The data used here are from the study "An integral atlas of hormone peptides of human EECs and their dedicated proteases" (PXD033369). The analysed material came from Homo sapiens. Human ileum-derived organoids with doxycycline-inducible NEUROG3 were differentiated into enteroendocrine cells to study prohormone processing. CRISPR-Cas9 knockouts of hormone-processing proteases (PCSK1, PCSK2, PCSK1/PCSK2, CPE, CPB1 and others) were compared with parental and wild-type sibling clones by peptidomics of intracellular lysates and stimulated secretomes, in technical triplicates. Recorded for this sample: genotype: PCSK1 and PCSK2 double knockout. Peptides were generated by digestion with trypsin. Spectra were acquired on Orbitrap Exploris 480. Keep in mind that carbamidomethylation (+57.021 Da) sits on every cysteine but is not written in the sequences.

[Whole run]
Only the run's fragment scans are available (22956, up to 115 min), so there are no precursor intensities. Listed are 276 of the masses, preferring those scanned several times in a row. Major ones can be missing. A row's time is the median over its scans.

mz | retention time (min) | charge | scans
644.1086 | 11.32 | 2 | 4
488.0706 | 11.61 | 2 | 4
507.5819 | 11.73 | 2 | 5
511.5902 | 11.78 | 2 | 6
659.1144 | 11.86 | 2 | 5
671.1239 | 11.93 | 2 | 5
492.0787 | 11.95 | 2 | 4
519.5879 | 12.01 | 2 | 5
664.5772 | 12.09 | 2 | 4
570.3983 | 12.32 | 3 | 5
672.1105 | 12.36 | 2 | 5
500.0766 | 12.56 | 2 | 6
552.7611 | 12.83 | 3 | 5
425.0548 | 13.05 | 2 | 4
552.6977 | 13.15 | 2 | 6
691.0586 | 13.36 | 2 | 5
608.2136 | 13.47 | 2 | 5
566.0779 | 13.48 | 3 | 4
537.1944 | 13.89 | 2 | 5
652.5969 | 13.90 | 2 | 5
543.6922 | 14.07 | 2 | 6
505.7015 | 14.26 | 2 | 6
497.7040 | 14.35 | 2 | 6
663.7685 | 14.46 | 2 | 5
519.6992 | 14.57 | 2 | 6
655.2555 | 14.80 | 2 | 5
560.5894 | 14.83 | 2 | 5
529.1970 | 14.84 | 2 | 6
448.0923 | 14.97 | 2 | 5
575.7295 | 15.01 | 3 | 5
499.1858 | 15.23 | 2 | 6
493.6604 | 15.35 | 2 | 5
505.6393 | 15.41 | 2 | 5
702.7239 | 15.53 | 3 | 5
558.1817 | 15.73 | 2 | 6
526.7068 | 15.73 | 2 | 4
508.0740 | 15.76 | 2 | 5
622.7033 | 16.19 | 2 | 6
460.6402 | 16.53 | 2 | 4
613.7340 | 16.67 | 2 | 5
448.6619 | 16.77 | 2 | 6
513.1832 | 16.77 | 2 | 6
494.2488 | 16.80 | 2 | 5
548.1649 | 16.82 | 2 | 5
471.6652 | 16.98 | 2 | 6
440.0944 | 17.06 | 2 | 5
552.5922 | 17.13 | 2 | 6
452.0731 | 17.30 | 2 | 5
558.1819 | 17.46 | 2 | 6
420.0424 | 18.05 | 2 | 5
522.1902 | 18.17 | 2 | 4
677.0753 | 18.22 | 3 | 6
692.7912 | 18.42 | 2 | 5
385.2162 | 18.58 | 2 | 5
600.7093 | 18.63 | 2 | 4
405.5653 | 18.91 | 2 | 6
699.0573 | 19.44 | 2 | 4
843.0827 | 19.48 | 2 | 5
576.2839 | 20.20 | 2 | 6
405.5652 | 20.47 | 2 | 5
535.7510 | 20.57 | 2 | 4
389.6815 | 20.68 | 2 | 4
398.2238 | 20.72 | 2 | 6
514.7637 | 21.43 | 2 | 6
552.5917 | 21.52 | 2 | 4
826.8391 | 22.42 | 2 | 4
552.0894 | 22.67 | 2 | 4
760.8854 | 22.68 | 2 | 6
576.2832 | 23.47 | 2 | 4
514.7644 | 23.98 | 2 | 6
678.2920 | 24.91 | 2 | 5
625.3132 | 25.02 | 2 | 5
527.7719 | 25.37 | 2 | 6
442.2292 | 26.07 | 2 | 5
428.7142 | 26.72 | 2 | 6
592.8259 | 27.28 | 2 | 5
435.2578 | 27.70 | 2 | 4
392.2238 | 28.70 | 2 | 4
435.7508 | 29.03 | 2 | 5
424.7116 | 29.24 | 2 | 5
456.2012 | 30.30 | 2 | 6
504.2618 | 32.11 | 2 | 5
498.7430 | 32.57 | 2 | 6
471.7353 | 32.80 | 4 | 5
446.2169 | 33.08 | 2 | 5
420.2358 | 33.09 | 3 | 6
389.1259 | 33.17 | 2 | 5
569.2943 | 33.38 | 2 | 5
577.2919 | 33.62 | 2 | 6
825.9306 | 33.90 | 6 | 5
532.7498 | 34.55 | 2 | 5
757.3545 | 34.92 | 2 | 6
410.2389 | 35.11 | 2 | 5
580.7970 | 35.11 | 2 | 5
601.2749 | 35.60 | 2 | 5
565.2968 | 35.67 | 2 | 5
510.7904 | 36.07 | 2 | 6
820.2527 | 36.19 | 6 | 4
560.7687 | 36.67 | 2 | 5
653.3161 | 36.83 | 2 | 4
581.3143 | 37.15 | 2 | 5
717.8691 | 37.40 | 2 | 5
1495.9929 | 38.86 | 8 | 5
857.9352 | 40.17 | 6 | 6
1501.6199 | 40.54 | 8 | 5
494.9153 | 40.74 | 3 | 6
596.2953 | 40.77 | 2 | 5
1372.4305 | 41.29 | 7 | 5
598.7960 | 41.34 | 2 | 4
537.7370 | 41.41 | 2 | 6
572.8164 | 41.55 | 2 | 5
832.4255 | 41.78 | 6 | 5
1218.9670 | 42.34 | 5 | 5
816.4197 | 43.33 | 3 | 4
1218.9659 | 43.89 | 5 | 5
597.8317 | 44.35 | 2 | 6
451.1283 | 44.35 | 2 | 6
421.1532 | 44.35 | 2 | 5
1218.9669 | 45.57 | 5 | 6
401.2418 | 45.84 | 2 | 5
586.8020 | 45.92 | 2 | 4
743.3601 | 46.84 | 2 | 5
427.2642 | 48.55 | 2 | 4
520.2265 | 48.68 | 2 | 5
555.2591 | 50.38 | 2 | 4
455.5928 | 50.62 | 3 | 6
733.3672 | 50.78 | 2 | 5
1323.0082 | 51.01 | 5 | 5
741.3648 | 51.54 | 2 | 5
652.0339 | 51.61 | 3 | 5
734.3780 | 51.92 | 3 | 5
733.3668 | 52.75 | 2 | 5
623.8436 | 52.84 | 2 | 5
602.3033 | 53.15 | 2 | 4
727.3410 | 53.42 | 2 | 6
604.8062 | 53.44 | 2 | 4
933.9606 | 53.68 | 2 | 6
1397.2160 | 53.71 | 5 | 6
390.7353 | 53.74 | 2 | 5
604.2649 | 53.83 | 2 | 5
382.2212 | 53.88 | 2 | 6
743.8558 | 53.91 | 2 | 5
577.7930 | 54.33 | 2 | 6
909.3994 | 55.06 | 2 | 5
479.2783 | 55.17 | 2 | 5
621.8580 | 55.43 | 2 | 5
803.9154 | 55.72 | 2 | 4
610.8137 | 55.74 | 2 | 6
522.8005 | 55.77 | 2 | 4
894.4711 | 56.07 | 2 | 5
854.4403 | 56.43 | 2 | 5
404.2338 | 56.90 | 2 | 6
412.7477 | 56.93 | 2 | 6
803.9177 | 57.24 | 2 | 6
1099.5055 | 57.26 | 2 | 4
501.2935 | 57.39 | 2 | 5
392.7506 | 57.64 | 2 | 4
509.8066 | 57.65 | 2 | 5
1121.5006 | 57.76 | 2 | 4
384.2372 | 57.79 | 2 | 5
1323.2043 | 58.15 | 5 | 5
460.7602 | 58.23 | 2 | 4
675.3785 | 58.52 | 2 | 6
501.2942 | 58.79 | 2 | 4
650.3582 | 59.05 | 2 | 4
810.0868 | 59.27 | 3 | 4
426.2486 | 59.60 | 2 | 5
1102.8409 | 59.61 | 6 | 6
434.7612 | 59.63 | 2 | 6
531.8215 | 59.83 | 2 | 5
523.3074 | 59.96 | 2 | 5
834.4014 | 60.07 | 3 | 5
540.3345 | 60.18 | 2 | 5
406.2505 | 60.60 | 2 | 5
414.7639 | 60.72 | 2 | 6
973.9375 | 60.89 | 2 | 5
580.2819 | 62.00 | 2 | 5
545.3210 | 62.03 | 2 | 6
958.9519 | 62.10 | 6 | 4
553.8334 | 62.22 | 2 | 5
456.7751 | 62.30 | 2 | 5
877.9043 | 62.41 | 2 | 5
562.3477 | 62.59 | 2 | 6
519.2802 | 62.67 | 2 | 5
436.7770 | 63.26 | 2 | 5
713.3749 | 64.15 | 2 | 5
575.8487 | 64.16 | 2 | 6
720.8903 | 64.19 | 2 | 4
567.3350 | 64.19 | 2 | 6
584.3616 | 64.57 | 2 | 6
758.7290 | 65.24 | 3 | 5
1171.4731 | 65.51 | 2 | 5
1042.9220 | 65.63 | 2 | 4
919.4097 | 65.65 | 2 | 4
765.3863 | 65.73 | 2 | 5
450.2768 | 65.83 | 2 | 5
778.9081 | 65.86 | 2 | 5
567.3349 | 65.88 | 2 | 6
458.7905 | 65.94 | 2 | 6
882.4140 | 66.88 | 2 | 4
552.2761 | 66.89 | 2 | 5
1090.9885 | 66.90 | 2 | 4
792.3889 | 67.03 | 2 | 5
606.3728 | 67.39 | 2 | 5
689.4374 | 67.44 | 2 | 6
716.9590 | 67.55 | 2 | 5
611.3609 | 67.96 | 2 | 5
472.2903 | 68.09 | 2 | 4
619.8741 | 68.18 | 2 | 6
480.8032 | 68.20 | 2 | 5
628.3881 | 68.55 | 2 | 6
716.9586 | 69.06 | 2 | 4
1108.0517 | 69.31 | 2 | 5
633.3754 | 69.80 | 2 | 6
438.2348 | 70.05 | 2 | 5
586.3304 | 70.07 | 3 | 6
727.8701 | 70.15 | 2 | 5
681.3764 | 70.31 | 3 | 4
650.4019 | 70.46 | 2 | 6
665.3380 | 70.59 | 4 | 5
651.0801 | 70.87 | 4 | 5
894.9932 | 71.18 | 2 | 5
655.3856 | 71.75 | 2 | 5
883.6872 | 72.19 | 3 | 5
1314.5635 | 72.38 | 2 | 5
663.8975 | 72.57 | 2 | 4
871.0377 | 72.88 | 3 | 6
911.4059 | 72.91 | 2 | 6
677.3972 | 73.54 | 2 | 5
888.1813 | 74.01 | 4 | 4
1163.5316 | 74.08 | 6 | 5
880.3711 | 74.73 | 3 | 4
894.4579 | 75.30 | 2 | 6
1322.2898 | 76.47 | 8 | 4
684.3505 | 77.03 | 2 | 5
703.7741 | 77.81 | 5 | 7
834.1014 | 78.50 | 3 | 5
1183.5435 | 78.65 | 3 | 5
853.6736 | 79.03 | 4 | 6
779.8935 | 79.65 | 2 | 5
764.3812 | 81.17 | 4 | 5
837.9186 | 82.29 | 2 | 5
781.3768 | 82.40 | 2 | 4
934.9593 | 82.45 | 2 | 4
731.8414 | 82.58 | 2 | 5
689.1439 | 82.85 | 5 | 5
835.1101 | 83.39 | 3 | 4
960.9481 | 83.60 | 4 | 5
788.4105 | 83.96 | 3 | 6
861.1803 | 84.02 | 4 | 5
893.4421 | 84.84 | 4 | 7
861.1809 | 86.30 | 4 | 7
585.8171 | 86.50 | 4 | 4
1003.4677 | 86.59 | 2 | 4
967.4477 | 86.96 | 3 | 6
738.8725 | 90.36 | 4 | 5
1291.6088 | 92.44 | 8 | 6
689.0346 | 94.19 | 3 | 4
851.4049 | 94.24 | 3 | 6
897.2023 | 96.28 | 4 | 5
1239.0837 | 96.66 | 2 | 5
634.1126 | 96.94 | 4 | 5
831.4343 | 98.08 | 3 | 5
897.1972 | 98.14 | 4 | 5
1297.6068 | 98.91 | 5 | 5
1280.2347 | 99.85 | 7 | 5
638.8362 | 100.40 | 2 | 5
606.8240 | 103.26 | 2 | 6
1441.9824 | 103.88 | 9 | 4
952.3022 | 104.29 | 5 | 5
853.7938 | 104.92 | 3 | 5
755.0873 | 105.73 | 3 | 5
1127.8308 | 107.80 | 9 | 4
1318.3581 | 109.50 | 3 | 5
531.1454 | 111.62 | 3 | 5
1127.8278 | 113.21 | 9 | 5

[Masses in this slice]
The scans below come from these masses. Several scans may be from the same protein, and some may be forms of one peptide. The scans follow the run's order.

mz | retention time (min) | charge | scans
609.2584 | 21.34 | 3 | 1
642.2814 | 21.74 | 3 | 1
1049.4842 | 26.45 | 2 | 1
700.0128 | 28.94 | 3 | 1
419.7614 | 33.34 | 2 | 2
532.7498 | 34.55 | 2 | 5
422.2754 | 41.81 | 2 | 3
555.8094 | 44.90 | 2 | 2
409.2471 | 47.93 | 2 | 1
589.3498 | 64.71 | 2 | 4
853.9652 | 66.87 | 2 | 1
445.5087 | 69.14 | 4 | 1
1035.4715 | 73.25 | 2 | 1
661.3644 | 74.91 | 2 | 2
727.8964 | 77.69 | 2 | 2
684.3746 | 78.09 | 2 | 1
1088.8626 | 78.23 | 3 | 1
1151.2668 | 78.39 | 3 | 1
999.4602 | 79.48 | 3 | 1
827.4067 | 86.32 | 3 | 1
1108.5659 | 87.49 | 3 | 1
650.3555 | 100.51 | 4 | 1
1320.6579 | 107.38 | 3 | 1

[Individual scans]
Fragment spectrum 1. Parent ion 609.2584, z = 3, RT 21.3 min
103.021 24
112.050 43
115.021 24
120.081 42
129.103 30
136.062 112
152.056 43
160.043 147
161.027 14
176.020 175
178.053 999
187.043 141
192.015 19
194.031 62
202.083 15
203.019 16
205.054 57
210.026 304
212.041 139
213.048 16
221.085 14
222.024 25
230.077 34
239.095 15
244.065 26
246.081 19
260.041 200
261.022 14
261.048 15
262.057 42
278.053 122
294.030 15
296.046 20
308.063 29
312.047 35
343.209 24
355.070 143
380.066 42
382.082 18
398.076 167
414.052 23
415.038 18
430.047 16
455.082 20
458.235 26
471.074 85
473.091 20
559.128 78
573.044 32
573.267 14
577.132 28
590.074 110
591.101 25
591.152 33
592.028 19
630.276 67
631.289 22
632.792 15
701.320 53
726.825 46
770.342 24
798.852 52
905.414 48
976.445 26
Peak assignments: y3 343.21, y4 458.24, y5 573.27, y6 630.28, y7 701.32, y9 905.41, y10 976.45, y12 2+ 632.79, y14 2+ 726.83, y15 2+ 770.34, y16 2+ 798.85, b2 230.08, b2-NH3 213.05, a2 202.08, immonium F 120.08
Possible sequences:
1. DNGSGMCKAGFAGDDAPR | 0.90

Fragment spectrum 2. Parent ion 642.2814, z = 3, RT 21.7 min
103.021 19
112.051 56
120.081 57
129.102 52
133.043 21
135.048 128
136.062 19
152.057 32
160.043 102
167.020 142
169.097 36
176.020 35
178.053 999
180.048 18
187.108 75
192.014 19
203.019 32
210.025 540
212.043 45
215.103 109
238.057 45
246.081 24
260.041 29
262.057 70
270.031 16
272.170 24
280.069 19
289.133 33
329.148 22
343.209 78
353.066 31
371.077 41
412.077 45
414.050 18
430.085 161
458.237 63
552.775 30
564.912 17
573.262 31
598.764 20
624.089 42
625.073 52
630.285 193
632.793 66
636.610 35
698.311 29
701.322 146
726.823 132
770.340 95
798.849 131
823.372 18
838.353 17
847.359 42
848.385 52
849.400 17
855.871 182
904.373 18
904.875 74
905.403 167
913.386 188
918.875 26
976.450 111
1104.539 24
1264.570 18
Relative to scan 1, the neutral mass is about 99.07 Da heavier. Shared peaks include scan 1's y6, y7, y9, y10, y12 2+, y14 2+, y15 2+ and y16 2+. Shifted by that mass: that scan's b2 to 329.15 (b3 here).
Peak assignments: y2 272.17, y3 343.21, y4 458.24, y5 573.26, y6 630.29, y7 701.32, y8 848.39, y9 905.40, y10 976.45, y11 1104.54, y11 2+ 552.78, y12 1264.57, y12 2+ 632.79, y13 2+ 698.31, y14 2+ 726.82, y15 2+ 770.34, y16 2+ 798.85, y17 2+ 855.87, y18 2+ 913.39, b2 215.10, b3 329.15, y17-NH3 2+ 847.36, y18-H2O 2+ 904.37, y18-NH3 2+ 904.88, a2 187.11, precursor-NH3 3+ 636.61, int(AP) 169.10, int(CK) 289.13, immonium F 120.08, immonium C(cam) 133.04
Possible sequences:
1. VDNGSGMCKAGFAGDDAPR | 0.99

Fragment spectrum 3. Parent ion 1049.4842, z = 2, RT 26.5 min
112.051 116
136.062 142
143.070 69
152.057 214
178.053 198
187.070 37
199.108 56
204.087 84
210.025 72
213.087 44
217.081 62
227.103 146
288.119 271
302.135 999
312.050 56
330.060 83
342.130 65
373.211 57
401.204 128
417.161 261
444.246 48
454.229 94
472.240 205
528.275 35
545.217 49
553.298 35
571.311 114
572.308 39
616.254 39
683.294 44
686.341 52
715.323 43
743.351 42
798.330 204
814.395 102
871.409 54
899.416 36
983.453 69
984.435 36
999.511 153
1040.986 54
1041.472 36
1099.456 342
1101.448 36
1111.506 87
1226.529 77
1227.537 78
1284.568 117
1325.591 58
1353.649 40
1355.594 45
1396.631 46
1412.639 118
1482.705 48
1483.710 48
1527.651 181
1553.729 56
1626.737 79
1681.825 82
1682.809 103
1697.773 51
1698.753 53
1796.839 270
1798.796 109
Peak assignments: y3 302.14, y4 417.16, y5 545.22, y6 616.25, y11 1099.46, y12 1227.54, y13 1284.57, y14 1355.59, y15 1412.64, y16 1527.65, y17 1626.74, y18 1697.77, b2 217.08, b3 288.12, b4 401.20, b5 472.24, b6 571.31, b7 686.34, b8 743.35, b9 814.40, b10 871.41, b11 999.51, b15 1353.65, b16 1482.71, b17 1553.73, b18 1681.83, b19 1796.84, y2-H2O 187.07, b5-H2O 454.23, b6-H2O 553.30, a4 373.21, a5 444.25, precursor-NH3 2+ 1040.99, int(PE-CO) 199.11, int(DP) 213.09, int(PE) 227.10, int(DPE) 342.13, b16 iso1 1483.71
Possible sequences:
1. SEALAVDGAGKPGAEEAQDPEG | 0.99

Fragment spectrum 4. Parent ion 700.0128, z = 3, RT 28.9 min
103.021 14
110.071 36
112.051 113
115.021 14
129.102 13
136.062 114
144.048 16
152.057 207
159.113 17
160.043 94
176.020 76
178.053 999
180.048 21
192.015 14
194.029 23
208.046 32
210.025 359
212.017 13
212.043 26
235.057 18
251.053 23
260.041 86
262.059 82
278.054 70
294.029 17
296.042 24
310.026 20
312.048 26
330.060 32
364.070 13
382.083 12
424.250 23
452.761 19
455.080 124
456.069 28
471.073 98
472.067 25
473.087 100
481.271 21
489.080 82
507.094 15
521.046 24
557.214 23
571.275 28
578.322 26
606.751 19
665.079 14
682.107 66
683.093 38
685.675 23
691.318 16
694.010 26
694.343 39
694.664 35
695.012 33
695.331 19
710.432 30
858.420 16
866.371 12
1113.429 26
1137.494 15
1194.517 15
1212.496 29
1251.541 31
Peak assignments: y11 1137.49, y12 1194.52, y13 1251.54, b6 710.43, b7 2+ 424.25, b8 2+ 452.76, b9 2+ 481.27, precursor-H2O 3+ 694.01, precursor-NH3 3+ 694.34, immonium H 110.07
Possible sequences:
1. [Carbamyl]-RVLGQLHGGPSSCSATGTNR | 0.30

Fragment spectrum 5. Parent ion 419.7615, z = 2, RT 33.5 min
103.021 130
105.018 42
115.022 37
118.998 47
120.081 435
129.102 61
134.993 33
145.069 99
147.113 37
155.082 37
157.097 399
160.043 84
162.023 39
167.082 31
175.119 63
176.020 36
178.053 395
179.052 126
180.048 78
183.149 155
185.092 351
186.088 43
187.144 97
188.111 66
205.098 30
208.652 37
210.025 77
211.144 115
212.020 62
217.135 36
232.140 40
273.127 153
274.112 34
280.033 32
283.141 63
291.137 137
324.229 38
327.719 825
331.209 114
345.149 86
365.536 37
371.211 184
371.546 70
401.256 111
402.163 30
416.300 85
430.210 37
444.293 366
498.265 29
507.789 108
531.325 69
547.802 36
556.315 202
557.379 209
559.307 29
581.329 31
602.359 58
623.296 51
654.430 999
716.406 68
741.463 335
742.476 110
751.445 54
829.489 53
Peak assignments: y1 175.12, y2 232.14, y3 331.21, y4 444.29, y5 557.38, y6 654.43, y6 2+ 327.72, y7 741.46, b2 185.09, b2-H2O 167.08, a2 157.10, int(PL-CO) 183.15, int(PL) 211.14, int(PLL) 324.23
Possible sequences:
1. PSPLLVGR | 0.99

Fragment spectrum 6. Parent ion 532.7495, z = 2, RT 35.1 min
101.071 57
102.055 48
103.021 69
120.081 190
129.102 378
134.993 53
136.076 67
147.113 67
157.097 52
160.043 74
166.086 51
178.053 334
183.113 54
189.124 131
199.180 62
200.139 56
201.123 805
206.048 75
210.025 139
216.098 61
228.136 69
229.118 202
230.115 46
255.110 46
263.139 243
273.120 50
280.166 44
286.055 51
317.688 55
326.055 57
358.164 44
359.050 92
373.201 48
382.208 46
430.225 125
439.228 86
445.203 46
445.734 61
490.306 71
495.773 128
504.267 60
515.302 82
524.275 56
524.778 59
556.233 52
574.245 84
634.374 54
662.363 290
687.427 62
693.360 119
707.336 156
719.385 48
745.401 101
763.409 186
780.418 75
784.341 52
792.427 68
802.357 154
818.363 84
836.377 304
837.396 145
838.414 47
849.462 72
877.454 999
Peak assignments: no ion series assigned
Possible sequences: no confident match

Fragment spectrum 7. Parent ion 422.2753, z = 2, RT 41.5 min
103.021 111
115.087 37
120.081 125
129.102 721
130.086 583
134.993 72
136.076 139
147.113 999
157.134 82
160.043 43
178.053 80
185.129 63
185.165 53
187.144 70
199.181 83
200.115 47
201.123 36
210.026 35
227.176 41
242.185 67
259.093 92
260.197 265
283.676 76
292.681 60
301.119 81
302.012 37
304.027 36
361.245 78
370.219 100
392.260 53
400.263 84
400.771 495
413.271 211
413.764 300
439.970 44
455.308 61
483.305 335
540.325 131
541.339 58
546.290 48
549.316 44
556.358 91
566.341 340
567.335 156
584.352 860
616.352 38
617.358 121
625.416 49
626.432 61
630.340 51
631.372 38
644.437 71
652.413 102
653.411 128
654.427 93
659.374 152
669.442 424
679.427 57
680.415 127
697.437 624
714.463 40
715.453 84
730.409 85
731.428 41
Peak assignments: y1 147.11, y2 260.20, y3 361.25, y6 644.44, b1 200.12, b3 370.22, b4 483.31, b5 584.35, b5 2+ 292.68, b6 697.44, y1-H2O 129.10, y1-NH3 130.09, y2-H2O 242.19, b5-H2O 566.34, b5-H2O 2+ 283.68, b6-H2O 679.43, b6-NH3 680.42, a4 455.31, a5 556.36, a6 669.44, precursor-H2O 2+ 413.27, precursor-NH3 2+ 413.76, int(IL-CO) 199.18, int(IL) 227.18
Possible sequences:
1. [Carbamyl]-RGILTLK | 0.85

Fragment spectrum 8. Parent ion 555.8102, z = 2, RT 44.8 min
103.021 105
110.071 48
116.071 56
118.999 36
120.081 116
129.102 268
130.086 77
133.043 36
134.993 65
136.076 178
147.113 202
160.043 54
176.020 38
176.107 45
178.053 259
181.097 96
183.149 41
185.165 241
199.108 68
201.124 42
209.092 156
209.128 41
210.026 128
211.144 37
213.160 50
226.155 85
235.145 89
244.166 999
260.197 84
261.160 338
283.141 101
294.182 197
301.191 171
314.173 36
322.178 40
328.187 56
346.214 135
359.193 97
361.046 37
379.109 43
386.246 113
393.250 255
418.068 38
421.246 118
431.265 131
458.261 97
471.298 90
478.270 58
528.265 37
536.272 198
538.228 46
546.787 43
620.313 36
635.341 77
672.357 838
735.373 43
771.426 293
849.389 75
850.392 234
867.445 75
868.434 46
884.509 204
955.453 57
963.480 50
Peak assignments: y1 147.11, y2 244.17, y3 359.19, y4 458.26, y6 672.36, y7 771.43, y8 884.51, b8 867.45, y1-H2O 129.10, y1-NH3 130.09, y2-H2O 226.16, b2-H2O 209.09, b3-H2O 322.18, b4-H2O 421.25, b5-H2O 536.27, b6-H2O 635.34, a2 199.11, int(PL-CO) 183.15, int(LV-CO) 185.17, int(PL) 211.14, int(LV) 213.16, int(VDV) 314.17, int(LVD) 328.19
Possible sequences:
1. EPLVDVVDPK | 0.99

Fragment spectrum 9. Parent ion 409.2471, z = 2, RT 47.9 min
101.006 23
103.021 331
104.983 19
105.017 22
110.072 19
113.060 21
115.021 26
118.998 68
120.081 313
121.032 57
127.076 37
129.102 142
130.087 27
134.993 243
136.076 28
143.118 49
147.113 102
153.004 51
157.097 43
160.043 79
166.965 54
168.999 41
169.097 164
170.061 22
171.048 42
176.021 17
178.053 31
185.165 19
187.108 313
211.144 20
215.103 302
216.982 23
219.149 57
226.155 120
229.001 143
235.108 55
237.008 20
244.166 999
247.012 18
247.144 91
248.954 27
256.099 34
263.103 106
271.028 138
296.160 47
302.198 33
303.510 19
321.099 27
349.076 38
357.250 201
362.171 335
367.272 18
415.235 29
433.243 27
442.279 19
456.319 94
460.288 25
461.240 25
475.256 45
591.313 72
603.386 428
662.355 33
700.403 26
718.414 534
Peak assignments: y1 147.11, y2 244.17, y3 357.25, y4 456.32, y5 603.39, y5 2+ 302.20, y6 718.41, b2 215.10, b3 362.17, b4 461.24, y1-H2O 129.10, y1-NH3 130.09, y2-H2O 226.16, y6-H2O 700.40, a2 187.11, a4 433.24, int(IP) 211.14, int(FV-CO) 219.15, int(DF-CO) 235.11, int(FV) 247.14, int(DF) 263.10, int(DFVI) 475.26, immonium F 120.08
Possible sequences:
1. VDFVIPK | 0.99

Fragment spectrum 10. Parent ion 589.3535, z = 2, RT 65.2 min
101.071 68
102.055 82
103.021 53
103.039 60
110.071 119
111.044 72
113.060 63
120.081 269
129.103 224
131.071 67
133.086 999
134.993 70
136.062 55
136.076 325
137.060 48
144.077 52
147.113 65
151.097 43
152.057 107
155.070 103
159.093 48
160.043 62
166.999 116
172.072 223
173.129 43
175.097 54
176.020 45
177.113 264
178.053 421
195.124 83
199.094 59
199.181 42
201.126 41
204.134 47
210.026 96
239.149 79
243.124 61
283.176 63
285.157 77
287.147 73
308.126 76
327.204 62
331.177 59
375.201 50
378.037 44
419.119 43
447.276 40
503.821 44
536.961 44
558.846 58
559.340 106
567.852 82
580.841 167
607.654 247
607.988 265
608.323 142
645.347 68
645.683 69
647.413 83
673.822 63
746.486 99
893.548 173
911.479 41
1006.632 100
Peak assignments: y1 147.11, y2 204.13, y6 647.41, y7 746.49, y8 893.55, y8 2+ 447.28, y9 1006.63, y9 2+ 503.82, b1 172.07, b2 285.16, y1-H2O 129.10, a1 144.08, precursor-NH3 2+ 580.84, immonium Q 101.07, immonium F 120.08
Possible sequences:
1. [Carbamyl]-QIFVKTLTGK | 0.90

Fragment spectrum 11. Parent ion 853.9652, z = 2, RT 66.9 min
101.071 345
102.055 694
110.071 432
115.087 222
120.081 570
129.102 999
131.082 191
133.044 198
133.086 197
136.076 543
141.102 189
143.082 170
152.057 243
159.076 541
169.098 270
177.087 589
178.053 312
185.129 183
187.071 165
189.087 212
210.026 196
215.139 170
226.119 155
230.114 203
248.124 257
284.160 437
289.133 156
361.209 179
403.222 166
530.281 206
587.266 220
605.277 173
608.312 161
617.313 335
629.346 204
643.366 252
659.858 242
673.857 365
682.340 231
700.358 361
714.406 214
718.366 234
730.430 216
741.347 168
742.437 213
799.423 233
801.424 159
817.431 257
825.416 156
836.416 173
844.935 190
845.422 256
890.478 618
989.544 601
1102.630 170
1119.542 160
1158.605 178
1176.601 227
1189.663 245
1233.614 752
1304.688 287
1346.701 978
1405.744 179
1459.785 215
Peak assignments: y2 177.09, y3 248.12, y4 361.21, y9 890.48, y10 989.54, y11 1102.63, y12 1189.66, y13 1304.69, y14 1405.74, b2 189.09, b4 403.22, b6 605.28, b7 718.37, b8 817.43, b11 1176.60, b12 1233.61, b12 2+ 617.31, b13 1346.70, b13 2+ 673.86, b14 1459.79, y2-H2O 159.08, y3-H2O 230.11, b3-H2O 284.16, b6-H2O 587.27, b7-H2O 700.36, b8-H2O 799.42, b12-H2O 2+ 608.31, int(IA) 185.13, int(TL) 215.14, int(CK) 289.13, immonium C(cam) 133.04
Possible sequences:
1. STLTDSLVCKAGIIASA | 0.99

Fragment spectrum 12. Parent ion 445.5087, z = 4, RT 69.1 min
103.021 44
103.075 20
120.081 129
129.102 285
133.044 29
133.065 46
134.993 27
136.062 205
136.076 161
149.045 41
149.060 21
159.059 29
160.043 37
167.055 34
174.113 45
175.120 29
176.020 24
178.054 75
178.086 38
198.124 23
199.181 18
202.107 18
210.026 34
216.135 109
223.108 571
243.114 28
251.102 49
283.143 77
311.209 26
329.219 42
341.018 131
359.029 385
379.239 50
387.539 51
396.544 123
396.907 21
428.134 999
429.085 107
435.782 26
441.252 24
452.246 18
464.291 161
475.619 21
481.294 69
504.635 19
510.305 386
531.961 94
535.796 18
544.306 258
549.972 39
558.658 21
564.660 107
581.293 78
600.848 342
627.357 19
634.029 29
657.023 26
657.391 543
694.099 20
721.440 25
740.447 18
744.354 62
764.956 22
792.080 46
Peak assignments: y1 175.12, y6 2+ 379.24, y7 2+ 435.78, y8 2+ 464.29, y9 2+ 544.31, y10 2+ 600.85, y11 2+ 657.39, y12 2+ 721.44, y12 3+ 481.29, y13 2+ 764.96, y13 3+ 510.31, y14 3+ 564.66, b2 251.10, y5-NH3 627.36, y6-NH3 740.45, y9-NH3 2+ 535.80, a2 223.11, precursor-NH3 4+ 441.25, int(SK-H2O) 198.12, int(SK) 216.14, int(SKL-H2O) 311.21, int(SKL) 329.22, immonium C(cam) 133.04, immonium Y 136.08
Possible sequences:
1. SYSKLLCGLLAERLR | 0.99

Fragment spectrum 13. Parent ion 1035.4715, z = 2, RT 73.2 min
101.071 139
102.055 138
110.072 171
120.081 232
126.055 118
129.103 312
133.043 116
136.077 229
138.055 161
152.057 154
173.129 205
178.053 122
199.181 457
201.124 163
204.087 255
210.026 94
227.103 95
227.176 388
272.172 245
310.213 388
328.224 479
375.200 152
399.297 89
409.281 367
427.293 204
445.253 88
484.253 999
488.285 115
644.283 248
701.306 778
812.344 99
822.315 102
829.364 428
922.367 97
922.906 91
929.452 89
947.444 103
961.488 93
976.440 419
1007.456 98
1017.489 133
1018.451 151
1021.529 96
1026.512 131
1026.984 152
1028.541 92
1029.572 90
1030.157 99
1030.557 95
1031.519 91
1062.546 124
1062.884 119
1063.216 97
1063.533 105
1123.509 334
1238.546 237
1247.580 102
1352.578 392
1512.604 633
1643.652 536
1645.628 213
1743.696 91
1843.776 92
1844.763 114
Peak assignments: y2 272.17, y4 484.25, y5 644.28, y6 701.31, y7 829.36, y8 976.44, y9 1123.51, y10 1238.55, y11 1352.58, y12 1512.60, y13 1643.65, y13 2+ 822.32, y15 1843.78, y15 2+ 922.37, b2 227.18, b3 328.22, b4 427.29, b8 947.44, y7-NH3 812.34, b3-H2O 310.21, b4-H2O 409.28, a2 199.18, a4 399.30, int(TV-CO) 173.13, int(TV) 201.12, immonium Q 101.07, immonium F 120.08, immonium C(cam) 133.04, y15 iso1 1844.76
Possible sequences:
1. LITVMCNDFFQGCPDRP | 0.99

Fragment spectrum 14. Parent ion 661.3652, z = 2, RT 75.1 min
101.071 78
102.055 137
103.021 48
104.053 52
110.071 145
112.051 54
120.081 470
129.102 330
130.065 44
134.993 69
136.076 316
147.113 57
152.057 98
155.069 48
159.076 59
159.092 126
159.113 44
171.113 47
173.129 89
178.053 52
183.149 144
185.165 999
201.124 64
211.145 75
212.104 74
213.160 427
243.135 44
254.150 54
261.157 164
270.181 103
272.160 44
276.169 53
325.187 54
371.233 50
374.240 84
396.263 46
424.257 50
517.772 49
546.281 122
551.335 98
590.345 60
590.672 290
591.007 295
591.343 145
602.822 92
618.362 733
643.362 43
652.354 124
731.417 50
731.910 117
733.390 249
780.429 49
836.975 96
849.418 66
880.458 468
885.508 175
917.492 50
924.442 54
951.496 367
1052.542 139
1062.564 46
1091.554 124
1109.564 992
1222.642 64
Peak assignments: y1 147.11, y3 261.16, y4 374.24, y6 618.36, y7 733.39, y8 880.46, y9 951.50, y10 1052.54, y11 1109.56, y12 1222.64, b2 213.16, b3 270.18, b4 371.23, y1-H2O 129.10, y10-H2O 2+ 517.77, y11-H2O 1091.55, y11-H2O 2+ 546.28, y12-H2O 2+ 602.82, b5-H2O 424.26, a2 185.17, precursor-H2O 2+ 652.35, int(GT) 159.08, int(LG) 171.11, int(LGT-H2O) 254.15, int(LGT) 272.16, immonium F 120.08
Possible sequences:
1. VLGTAFDPFLGGK | 0.99

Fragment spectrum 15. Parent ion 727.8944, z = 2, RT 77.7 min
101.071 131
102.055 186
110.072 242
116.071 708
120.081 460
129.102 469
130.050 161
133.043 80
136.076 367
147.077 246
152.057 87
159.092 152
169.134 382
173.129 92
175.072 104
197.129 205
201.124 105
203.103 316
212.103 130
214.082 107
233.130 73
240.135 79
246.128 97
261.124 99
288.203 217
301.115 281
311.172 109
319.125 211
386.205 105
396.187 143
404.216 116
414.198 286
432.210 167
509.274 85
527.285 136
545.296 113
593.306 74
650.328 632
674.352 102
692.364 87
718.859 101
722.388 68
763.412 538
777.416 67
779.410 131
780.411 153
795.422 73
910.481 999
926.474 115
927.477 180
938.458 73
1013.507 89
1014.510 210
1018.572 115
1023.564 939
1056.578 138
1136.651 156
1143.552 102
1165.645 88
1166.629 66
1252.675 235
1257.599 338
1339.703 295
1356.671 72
Peak assignments: y1 116.07, y2 203.10, y5 593.31, y6 650.33, y7 763.41, y8 910.48, y9 1023.56, y10 1136.65, b2 175.07, b4 319.13, b5 432.21, b6 545.30, b7 692.36, b10 1018.57, b11 1165.65, b12 1252.68, b13 1339.70, b3-H2O 214.08, b4-H2O 301.12, b5-H2O 414.20, b6-H2O 527.29, b7-H2O 674.35, a2 147.08, a5 404.22, int(SI-CO) 173.13, int(SI) 201.12, immonium F 120.08
Possible sequences:
1. SSGSILFLGRFSSP | 0.99

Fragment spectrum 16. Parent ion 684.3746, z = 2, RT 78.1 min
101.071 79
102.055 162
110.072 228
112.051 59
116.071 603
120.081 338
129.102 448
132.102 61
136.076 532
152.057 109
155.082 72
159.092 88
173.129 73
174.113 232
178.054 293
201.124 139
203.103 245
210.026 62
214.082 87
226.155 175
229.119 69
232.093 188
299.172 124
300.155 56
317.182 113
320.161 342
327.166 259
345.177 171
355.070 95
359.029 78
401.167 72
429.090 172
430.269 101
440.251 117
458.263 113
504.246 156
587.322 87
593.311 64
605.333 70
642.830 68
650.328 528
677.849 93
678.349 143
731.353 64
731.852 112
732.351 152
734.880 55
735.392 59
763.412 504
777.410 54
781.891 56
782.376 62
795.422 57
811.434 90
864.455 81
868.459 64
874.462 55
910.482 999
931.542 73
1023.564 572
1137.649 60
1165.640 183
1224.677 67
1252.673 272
Compared with scan 15, the neutral mass is about 87.04 Da lighter. Shared peaks include that scan's y1, y2, y5, y6, y7, y8 and y9. Shifted by that mass: that scan's b4 to 232.09 (b3 here), b5 to 345.18 (b4 here), b6 to 458.26 (b5 here), b7 to 605.33 (b6 here), b10 to 931.54 (b9 here).
Peak assignments: y1 116.07, y2 203.10, y5 593.31, y6 650.33, y7 763.41, y8 910.48, y9 1023.56, b3 232.09, b4 345.18, b5 458.26, b6 605.33, b9 931.54, b11 1165.64, b12 1252.67, b3-H2O 214.08, b4-H2O 327.17, b5-H2O 440.25, b6-H2O 587.32, a4 317.18, a5 430.27, a11 1137.65, a12 1224.68, int(SI-CO) 173.13, int(SI) 201.12, immonium F 120.08
Possible sequences:
1. SGSILFLGRFSSP | 0.99

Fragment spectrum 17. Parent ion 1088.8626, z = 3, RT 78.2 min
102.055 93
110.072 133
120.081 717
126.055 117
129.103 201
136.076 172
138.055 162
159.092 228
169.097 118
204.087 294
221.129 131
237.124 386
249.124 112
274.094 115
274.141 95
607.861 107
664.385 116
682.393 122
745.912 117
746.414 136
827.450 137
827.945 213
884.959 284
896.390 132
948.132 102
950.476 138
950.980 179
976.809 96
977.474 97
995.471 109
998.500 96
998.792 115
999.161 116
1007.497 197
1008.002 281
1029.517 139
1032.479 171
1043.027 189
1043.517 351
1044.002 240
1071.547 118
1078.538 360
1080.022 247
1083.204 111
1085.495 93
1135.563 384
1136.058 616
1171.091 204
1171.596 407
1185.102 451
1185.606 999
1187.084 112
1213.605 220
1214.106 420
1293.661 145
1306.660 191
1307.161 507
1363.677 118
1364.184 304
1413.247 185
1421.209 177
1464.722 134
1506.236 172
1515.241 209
Peak assignments: y2 237.12, y8 896.39, y9 995.47, b6 682.39, b11 2+ 664.39, b12 2+ 745.91, b13 2+ 827.45, b14 2+ 884.96, b15 2+ 950.48, b16 2+ 1007.50, b17 2+ 1043.03, b18 2+ 1078.54, b19 2+ 1135.56, b20 2+ 1185.10, b21 2+ 1213.61, b22 2+ 1306.66, b23 2+ 1363.68, y9-H2O 977.47, b16-H2O 2+ 998.50, b26-NH3 2+ 1506.24, precursor-NH3 3+ 1083.20, immonium F 120.08, immonium Y 136.08, immonium W 159.09, b12 2+ iso1 746.41, b13 2+ iso1 827.95, b15 2+ iso1 950.98, b16 2+ iso1 1008.00, b19 2+ iso1 1136.06, b20 2+ iso1 1185.61, b21 2+ iso1 1214.11, b22 2+ iso1 1307.16, b23 2+ iso1 1364.18
Possible sequences:
1. LRISPDRVYINYYDMNAANVGWNNSTFA | 0.99

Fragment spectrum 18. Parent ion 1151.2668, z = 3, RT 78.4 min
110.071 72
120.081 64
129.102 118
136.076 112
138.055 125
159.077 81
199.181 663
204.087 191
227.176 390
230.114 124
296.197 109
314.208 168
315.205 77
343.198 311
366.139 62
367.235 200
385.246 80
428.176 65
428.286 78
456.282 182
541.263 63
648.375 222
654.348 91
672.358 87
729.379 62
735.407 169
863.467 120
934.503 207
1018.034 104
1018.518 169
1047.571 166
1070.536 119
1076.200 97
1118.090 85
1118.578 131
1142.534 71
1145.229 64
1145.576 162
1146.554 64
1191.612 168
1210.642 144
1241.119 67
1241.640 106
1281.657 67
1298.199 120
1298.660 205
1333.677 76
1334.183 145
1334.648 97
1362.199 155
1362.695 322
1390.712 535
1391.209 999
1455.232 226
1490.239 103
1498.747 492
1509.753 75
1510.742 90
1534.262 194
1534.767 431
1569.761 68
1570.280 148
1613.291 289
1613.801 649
Peak assignments: y5 648.38, y6 735.41, y7 863.47, y8 934.50, y9 1047.57, y10 1210.64, y13 1509.75, y17 2+ 1018.03, y19 2+ 1118.09, y20 2+ 1191.61, y23 2+ 1333.68, y24 2+ 1362.20, y25 2+ 1390.71, y26 2+ 1455.23, y27 2+ 1498.75, y28 2+ 1534.26, y30 2+ 1613.29, b2 227.18, b3 314.21, b4 385.25, b5 456.28, b7 672.36, b8 729.38, b12 1070.54, y1-H2O 129.10, y27-NH3 2+ 1490.24, b3-H2O 296.20, b4-H2O 367.24, b7-H2O 654.35, a2 199.18, a5 428.29, precursor-NH3 3+ 1145.58, int(SA) 159.08, int(SAA) 230.11, int(ISAA) 343.20, immonium F 120.08, immonium Y 136.08, y23 2+ iso1 1334.18, y24 2+ iso1 1362.70, y25 2+ iso1 1391.21, y28 2+ iso1 1534.77, y30 2+ iso1 1613.80
Possible sequences:
1. IISAASEGGANVFTVSYFKNNAYLAQSPQLYK | 0.99

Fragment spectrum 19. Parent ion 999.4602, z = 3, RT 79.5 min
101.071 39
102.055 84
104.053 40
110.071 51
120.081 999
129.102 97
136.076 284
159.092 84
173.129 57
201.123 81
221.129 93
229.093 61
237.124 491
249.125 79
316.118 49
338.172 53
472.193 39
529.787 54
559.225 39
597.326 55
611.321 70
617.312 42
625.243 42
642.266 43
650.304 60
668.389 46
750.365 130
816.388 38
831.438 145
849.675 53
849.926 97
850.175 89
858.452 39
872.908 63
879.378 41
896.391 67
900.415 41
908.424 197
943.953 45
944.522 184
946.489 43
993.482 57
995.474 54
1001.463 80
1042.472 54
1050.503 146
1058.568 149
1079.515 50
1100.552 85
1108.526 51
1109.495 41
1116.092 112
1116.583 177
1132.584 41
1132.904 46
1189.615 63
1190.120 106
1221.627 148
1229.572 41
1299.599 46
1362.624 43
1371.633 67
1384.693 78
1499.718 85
Compared with scan 17, this peptide measures about 268.21 Da lighter. Shared peaks include scan 17's y2, y8 and y9. Moved by the same mass, divided by the ion's charge: scan 17's b19 2+ to 1001.46 (b17 2+ here), b21 2+ to 1079.52 (b19 2+ here), b23 2+ to 1229.57 (b21 2+ here).
Peak assignments: y2 237.12, y3 338.17, y8 896.39, y9 995.47, b2 201.12, b7 831.44, b8 944.52, b9 1058.57, b9 2+ 529.79, b10 1221.63, b10 2+ 611.32, b11 1384.69, b12 1499.72, b12 2+ 750.37, b14 2+ 872.91, b15 2+ 908.42, b16 2+ 943.95, b17 2+ 1001.46, b19 2+ 1079.52, b21 2+ 1229.57, b18-NH3 2+ 1042.47, b24-H2O 2+ 1371.63, a2 173.13, int(TF-CO) 221.13, int(NN) 229.09, int(TF) 249.13, int(GWNN) 472.19, immonium M 104.05, immonium F 120.08, immonium Y 136.08, immonium W 159.09
Possible sequences:
1. ISPDRVYINYYDMNAAN[Deamidated]VGWNNSTFA | 0.55
2. ISPDRVYINYYDMNAANVGWNNSTFA at M+1 | 0.35
Deamidation and a 13C precursor both add about 1 Da.

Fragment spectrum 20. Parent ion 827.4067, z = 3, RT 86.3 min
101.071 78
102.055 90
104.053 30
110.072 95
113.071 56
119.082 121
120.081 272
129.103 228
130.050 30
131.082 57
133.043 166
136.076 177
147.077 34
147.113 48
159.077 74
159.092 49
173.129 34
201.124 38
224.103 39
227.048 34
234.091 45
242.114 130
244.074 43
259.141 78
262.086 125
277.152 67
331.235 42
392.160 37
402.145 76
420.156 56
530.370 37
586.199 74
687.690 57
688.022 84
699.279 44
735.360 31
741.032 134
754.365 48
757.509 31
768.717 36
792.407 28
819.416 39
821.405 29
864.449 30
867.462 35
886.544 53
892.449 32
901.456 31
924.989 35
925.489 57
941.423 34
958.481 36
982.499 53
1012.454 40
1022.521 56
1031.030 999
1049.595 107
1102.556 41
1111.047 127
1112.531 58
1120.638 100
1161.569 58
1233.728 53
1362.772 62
Peak assignments: y1 147.11, y3 331.24, y5 530.37, y8 886.54, y9 1049.60, y10 1120.64, y11 1233.73, y12 1362.77, y15 2+ 867.46, y16 2+ 924.99, y17 2+ 982.50, y18 2+ 1031.03, y19 2+ 1111.05, y19 3+ 741.03, y20 2+ 1161.57, b2 159.08, b4 420.16, y1-H2O 129.10, y18-NH3 2+ 1022.52, b3-H2O 242.11, b4-H2O 402.15, a2 131.08, a4 392.16, precursor-H2O 3+ 821.41, int(TC-CO) 234.09, int(TC) 262.09, int(PDDEE) 586.20, immonium Q 101.07, immonium E 102.06, immonium C(cam) 133.04, immonium Y 136.08, y16 2+ iso1 925.49
Possible sequences:
1. ASTCPDDEEIELAYEQVAKALK | 0.99

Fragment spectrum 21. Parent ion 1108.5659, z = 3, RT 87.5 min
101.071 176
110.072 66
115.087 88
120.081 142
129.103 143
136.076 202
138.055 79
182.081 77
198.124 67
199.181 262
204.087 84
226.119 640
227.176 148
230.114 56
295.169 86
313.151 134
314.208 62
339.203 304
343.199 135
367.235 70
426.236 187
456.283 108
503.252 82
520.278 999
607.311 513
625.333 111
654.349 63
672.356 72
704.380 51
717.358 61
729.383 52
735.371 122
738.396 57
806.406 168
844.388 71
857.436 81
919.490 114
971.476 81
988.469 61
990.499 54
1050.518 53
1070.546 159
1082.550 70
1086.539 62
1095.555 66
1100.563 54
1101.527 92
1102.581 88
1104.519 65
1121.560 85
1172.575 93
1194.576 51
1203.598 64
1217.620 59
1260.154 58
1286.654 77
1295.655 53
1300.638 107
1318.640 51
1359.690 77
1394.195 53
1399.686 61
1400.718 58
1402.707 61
Against scan 18, this peptide measures about 128.10 Da lighter. The peaks in common include that scan's b2, b3, b5, b7, b8 and b12. Shifted by that mass: scan 18's y5 to 520.28 (y4 here), y6 to 607.31 (y5 here), y7 to 735.37 (y6 here), y8 to 806.41 (y7 here), y10 to 1082.55 (y9 here).
Peak assignments: y1 182.08, y2 295.17, y4 520.28, y5 607.31, y6 735.37, y7 806.41, y8 919.49, y9 1082.55, b2 227.18, b3 314.21, b5 456.28, b7 672.36, b8 729.38, b10 857.44, b11 971.48, b12 1070.55, b13 1217.62, b22 2+ 1121.56, b27 2+ 1402.71, y4-NH3 503.25, y6-H2O 717.36, b4-H2O 367.24, b7-H2O 654.35, b14-H2O 1300.64, b15-NH3 1400.72, b23-NH3 2+ 1194.58, b25-NH3 2+ 1286.65, b27-NH3 2+ 1394.20, a2 199.18, int(PQ-CO) 198.12, int(PQ) 226.12, int(SAA) 230.11, int(QSP) 313.15, int(PQL) 339.20, int(ISAA) 343.20, int(SPQL) 426.24, immonium Q 101.07, immonium F 120.08, immonium Y 136.08
Possible sequences:
1. IISAASEGGANVFTVSYFKNNAYLAQSPQLY | 0.99

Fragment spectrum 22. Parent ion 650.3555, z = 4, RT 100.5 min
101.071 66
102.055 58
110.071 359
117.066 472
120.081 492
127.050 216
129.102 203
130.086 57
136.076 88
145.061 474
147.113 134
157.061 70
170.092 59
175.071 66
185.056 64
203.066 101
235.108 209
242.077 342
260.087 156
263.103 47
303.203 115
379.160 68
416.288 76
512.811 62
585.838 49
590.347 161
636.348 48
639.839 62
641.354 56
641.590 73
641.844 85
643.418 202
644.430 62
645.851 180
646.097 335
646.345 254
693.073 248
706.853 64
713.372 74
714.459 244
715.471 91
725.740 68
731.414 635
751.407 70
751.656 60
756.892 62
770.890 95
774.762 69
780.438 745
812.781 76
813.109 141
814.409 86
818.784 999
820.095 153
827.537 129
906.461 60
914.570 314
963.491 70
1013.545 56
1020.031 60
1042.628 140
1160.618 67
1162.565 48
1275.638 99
Peak assignments: y1 147.11, y3 303.20, y4 416.29, y7 643.42, y8 714.46, y9 827.54, y10 914.57, y11 1042.63, y12 2+ 590.35, y19 3+ 693.07, y20 3+ 731.41, y21 3+ 780.44, y22 3+ 818.78, b2 145.06, b3 260.09, y1-H2O 129.10, y1-NH3 130.09, y11-H2O 2+ 512.81, b2-H2O 127.05, b3-H2O 242.08, a2 117.07, precursor-H2O 4+ 645.85, precursor-NH3 4+ 646.10, int(SD-CO) 175.07, int(SD-H2O) 185.06, int(SD) 203.07, int(DF-CO) 235.11, int(DF) 263.10, immonium Q 101.07, immonium E 102.06, immonium H 110.07, immonium F 120.08, precursor-NH3 4+ iso1 646.35
Possible sequences:
1. GSDFDCELRLLIHQSLAGGIIGVK | 0.99

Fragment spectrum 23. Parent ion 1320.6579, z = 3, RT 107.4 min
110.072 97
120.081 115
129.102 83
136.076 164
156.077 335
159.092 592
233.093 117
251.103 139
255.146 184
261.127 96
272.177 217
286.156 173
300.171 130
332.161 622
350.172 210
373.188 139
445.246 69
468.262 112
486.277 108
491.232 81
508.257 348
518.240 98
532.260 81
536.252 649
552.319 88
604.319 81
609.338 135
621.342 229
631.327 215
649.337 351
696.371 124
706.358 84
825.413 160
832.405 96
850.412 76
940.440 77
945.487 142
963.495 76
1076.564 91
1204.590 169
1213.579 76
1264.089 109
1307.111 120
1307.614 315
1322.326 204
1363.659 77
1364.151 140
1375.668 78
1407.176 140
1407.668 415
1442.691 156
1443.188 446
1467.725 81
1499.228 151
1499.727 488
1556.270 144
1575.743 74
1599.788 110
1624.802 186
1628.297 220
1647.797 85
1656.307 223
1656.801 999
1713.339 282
Peak assignments: y1 156.08, y2 255.15, y5 552.32, y6 609.34, y7 696.37, y8 825.41, y9 940.44, y14 1575.74, y22 2+ 1307.11, y23 2+ 1363.66, y24 2+ 1407.18, y25 2+ 1442.69, y26 2+ 1499.23, y30 2+ 1656.31, b2 251.10, b3 350.17, b4 536.25, b5 649.34, b6 706.36, b8 850.41, b9 963.50, y30-NH3 2+ 1647.80, b2-H2O 233.09, b3-H2O 332.16, b4-H2O 518.24, b5-H2O 631.33, b8-H2O 832.41, b9-H2O 945.49, a4 508.26, a5 621.34, int(WI-CO) 272.18, int(VW) 286.16, int(WI) 300.17, int(SVW) 373.19, immonium H 110.07, immonium F 120.08, immonium Y 136.08, immonium W 159.09, y22 2+ iso1 1307.61, y23 2+ iso1 1364.15, y24 2+ iso1 1407.67, y25 2+ iso1 1443.19, y26 2+ iso1 1499.73
Possible sequences:
1. YSVWIGGSILASLSTFQQM[Oxidation]WISKQEYDESGPSIVH | 0.95

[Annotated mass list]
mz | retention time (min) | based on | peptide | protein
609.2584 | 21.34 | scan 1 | DNGSGMCKAGFAGDDAPR | ACTB (or a close relative)
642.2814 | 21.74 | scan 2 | VDNGSGMCKAGFAGDDAPR | ACTB
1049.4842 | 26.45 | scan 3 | SEALAVDGAGKPGAEEAQDPEG | CHGA
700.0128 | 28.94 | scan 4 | [Carbamyl]-RVLGQLHGGPSSCSATGTNR (only a guess) | Protease 1 (P15636) of Achromobacter lyticus, a contaminant, if the peptide is right
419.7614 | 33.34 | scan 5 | PSPLLVGR | G3BP1 (or a close relative)
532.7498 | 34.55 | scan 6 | unlabelled | -
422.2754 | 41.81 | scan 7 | [Carbamyl]-RGILTLK | ACTB (or a close relative)
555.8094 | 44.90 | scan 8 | EPLVDVVDPK | PRMT1
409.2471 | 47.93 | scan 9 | VDFVIPK | CSDE1
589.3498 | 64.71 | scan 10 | [Carbamyl]-QIFVKTLTGK | UBA52 (or a close relative)
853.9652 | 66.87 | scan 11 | STLTDSLVCKAGIIASA | EEF2
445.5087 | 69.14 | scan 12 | SYSKLLCGLLAERLR | MIF
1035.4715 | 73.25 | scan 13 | LITVMCNDFFQGCPDRP | S100A2
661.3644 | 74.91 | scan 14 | VLGTAFDPFLGGK | HSPH1
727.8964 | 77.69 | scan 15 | SSGSILFLGRFSSP | SERPINB1
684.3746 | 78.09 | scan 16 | SGSILFLGRFSSP | SERPINB1
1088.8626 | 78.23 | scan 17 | LRISPDRVYINYYDMNAANVGWNNSTFA | MIF
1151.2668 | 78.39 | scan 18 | IISAASEGGANVFTVSYFKNNAYLAQSPQLYK | DARS1
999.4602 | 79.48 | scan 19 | ISPDRVYINYYDMNAAN[Deamidated]VGWNNSTFA (uncertain) | MIF
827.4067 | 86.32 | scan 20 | ASTCPDDEEIELAYEQVAKALK | CLIC1
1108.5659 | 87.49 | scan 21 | IISAASEGGANVFTVSYFKNNAYLAQSPQLY | DARS1
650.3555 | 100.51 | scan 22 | GSDFDCELRLLIHQSLAGGIIGVK | HNRNPK
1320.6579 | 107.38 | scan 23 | YSVWIGGSILASLSTFQQM[Oxidation]WISKQEYDESGPSIVH | ACTB (or a close relative)

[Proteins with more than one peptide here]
- Scans 1, 2, 7 and 23: 4 peptides of Actin, cytoplasmic 1 (ACTB, P60709). These scans cover residues 10-28, 62-68 and 337-371 of its 375 residues. 3 of the peptides could also come from a close relative.
- Scans 12, 17 and 19: 3 peptides of Macrophage migration inhibitory factor (MIF, P14174). These scans cover residues 75-115 of its 115 residues.
- Scans 15 and 16: 2 peptides of Leukocyte elastase inhibitor (SERPINB1, P30740). These scans cover residues 366-379 of its 379 residues.
- Scans 18 and 21: 2 peptides of Aspartate--tRNA ligase, cytoplasmic (DARS1, P14868). These scans cover residues 223-254 of its 501 residues.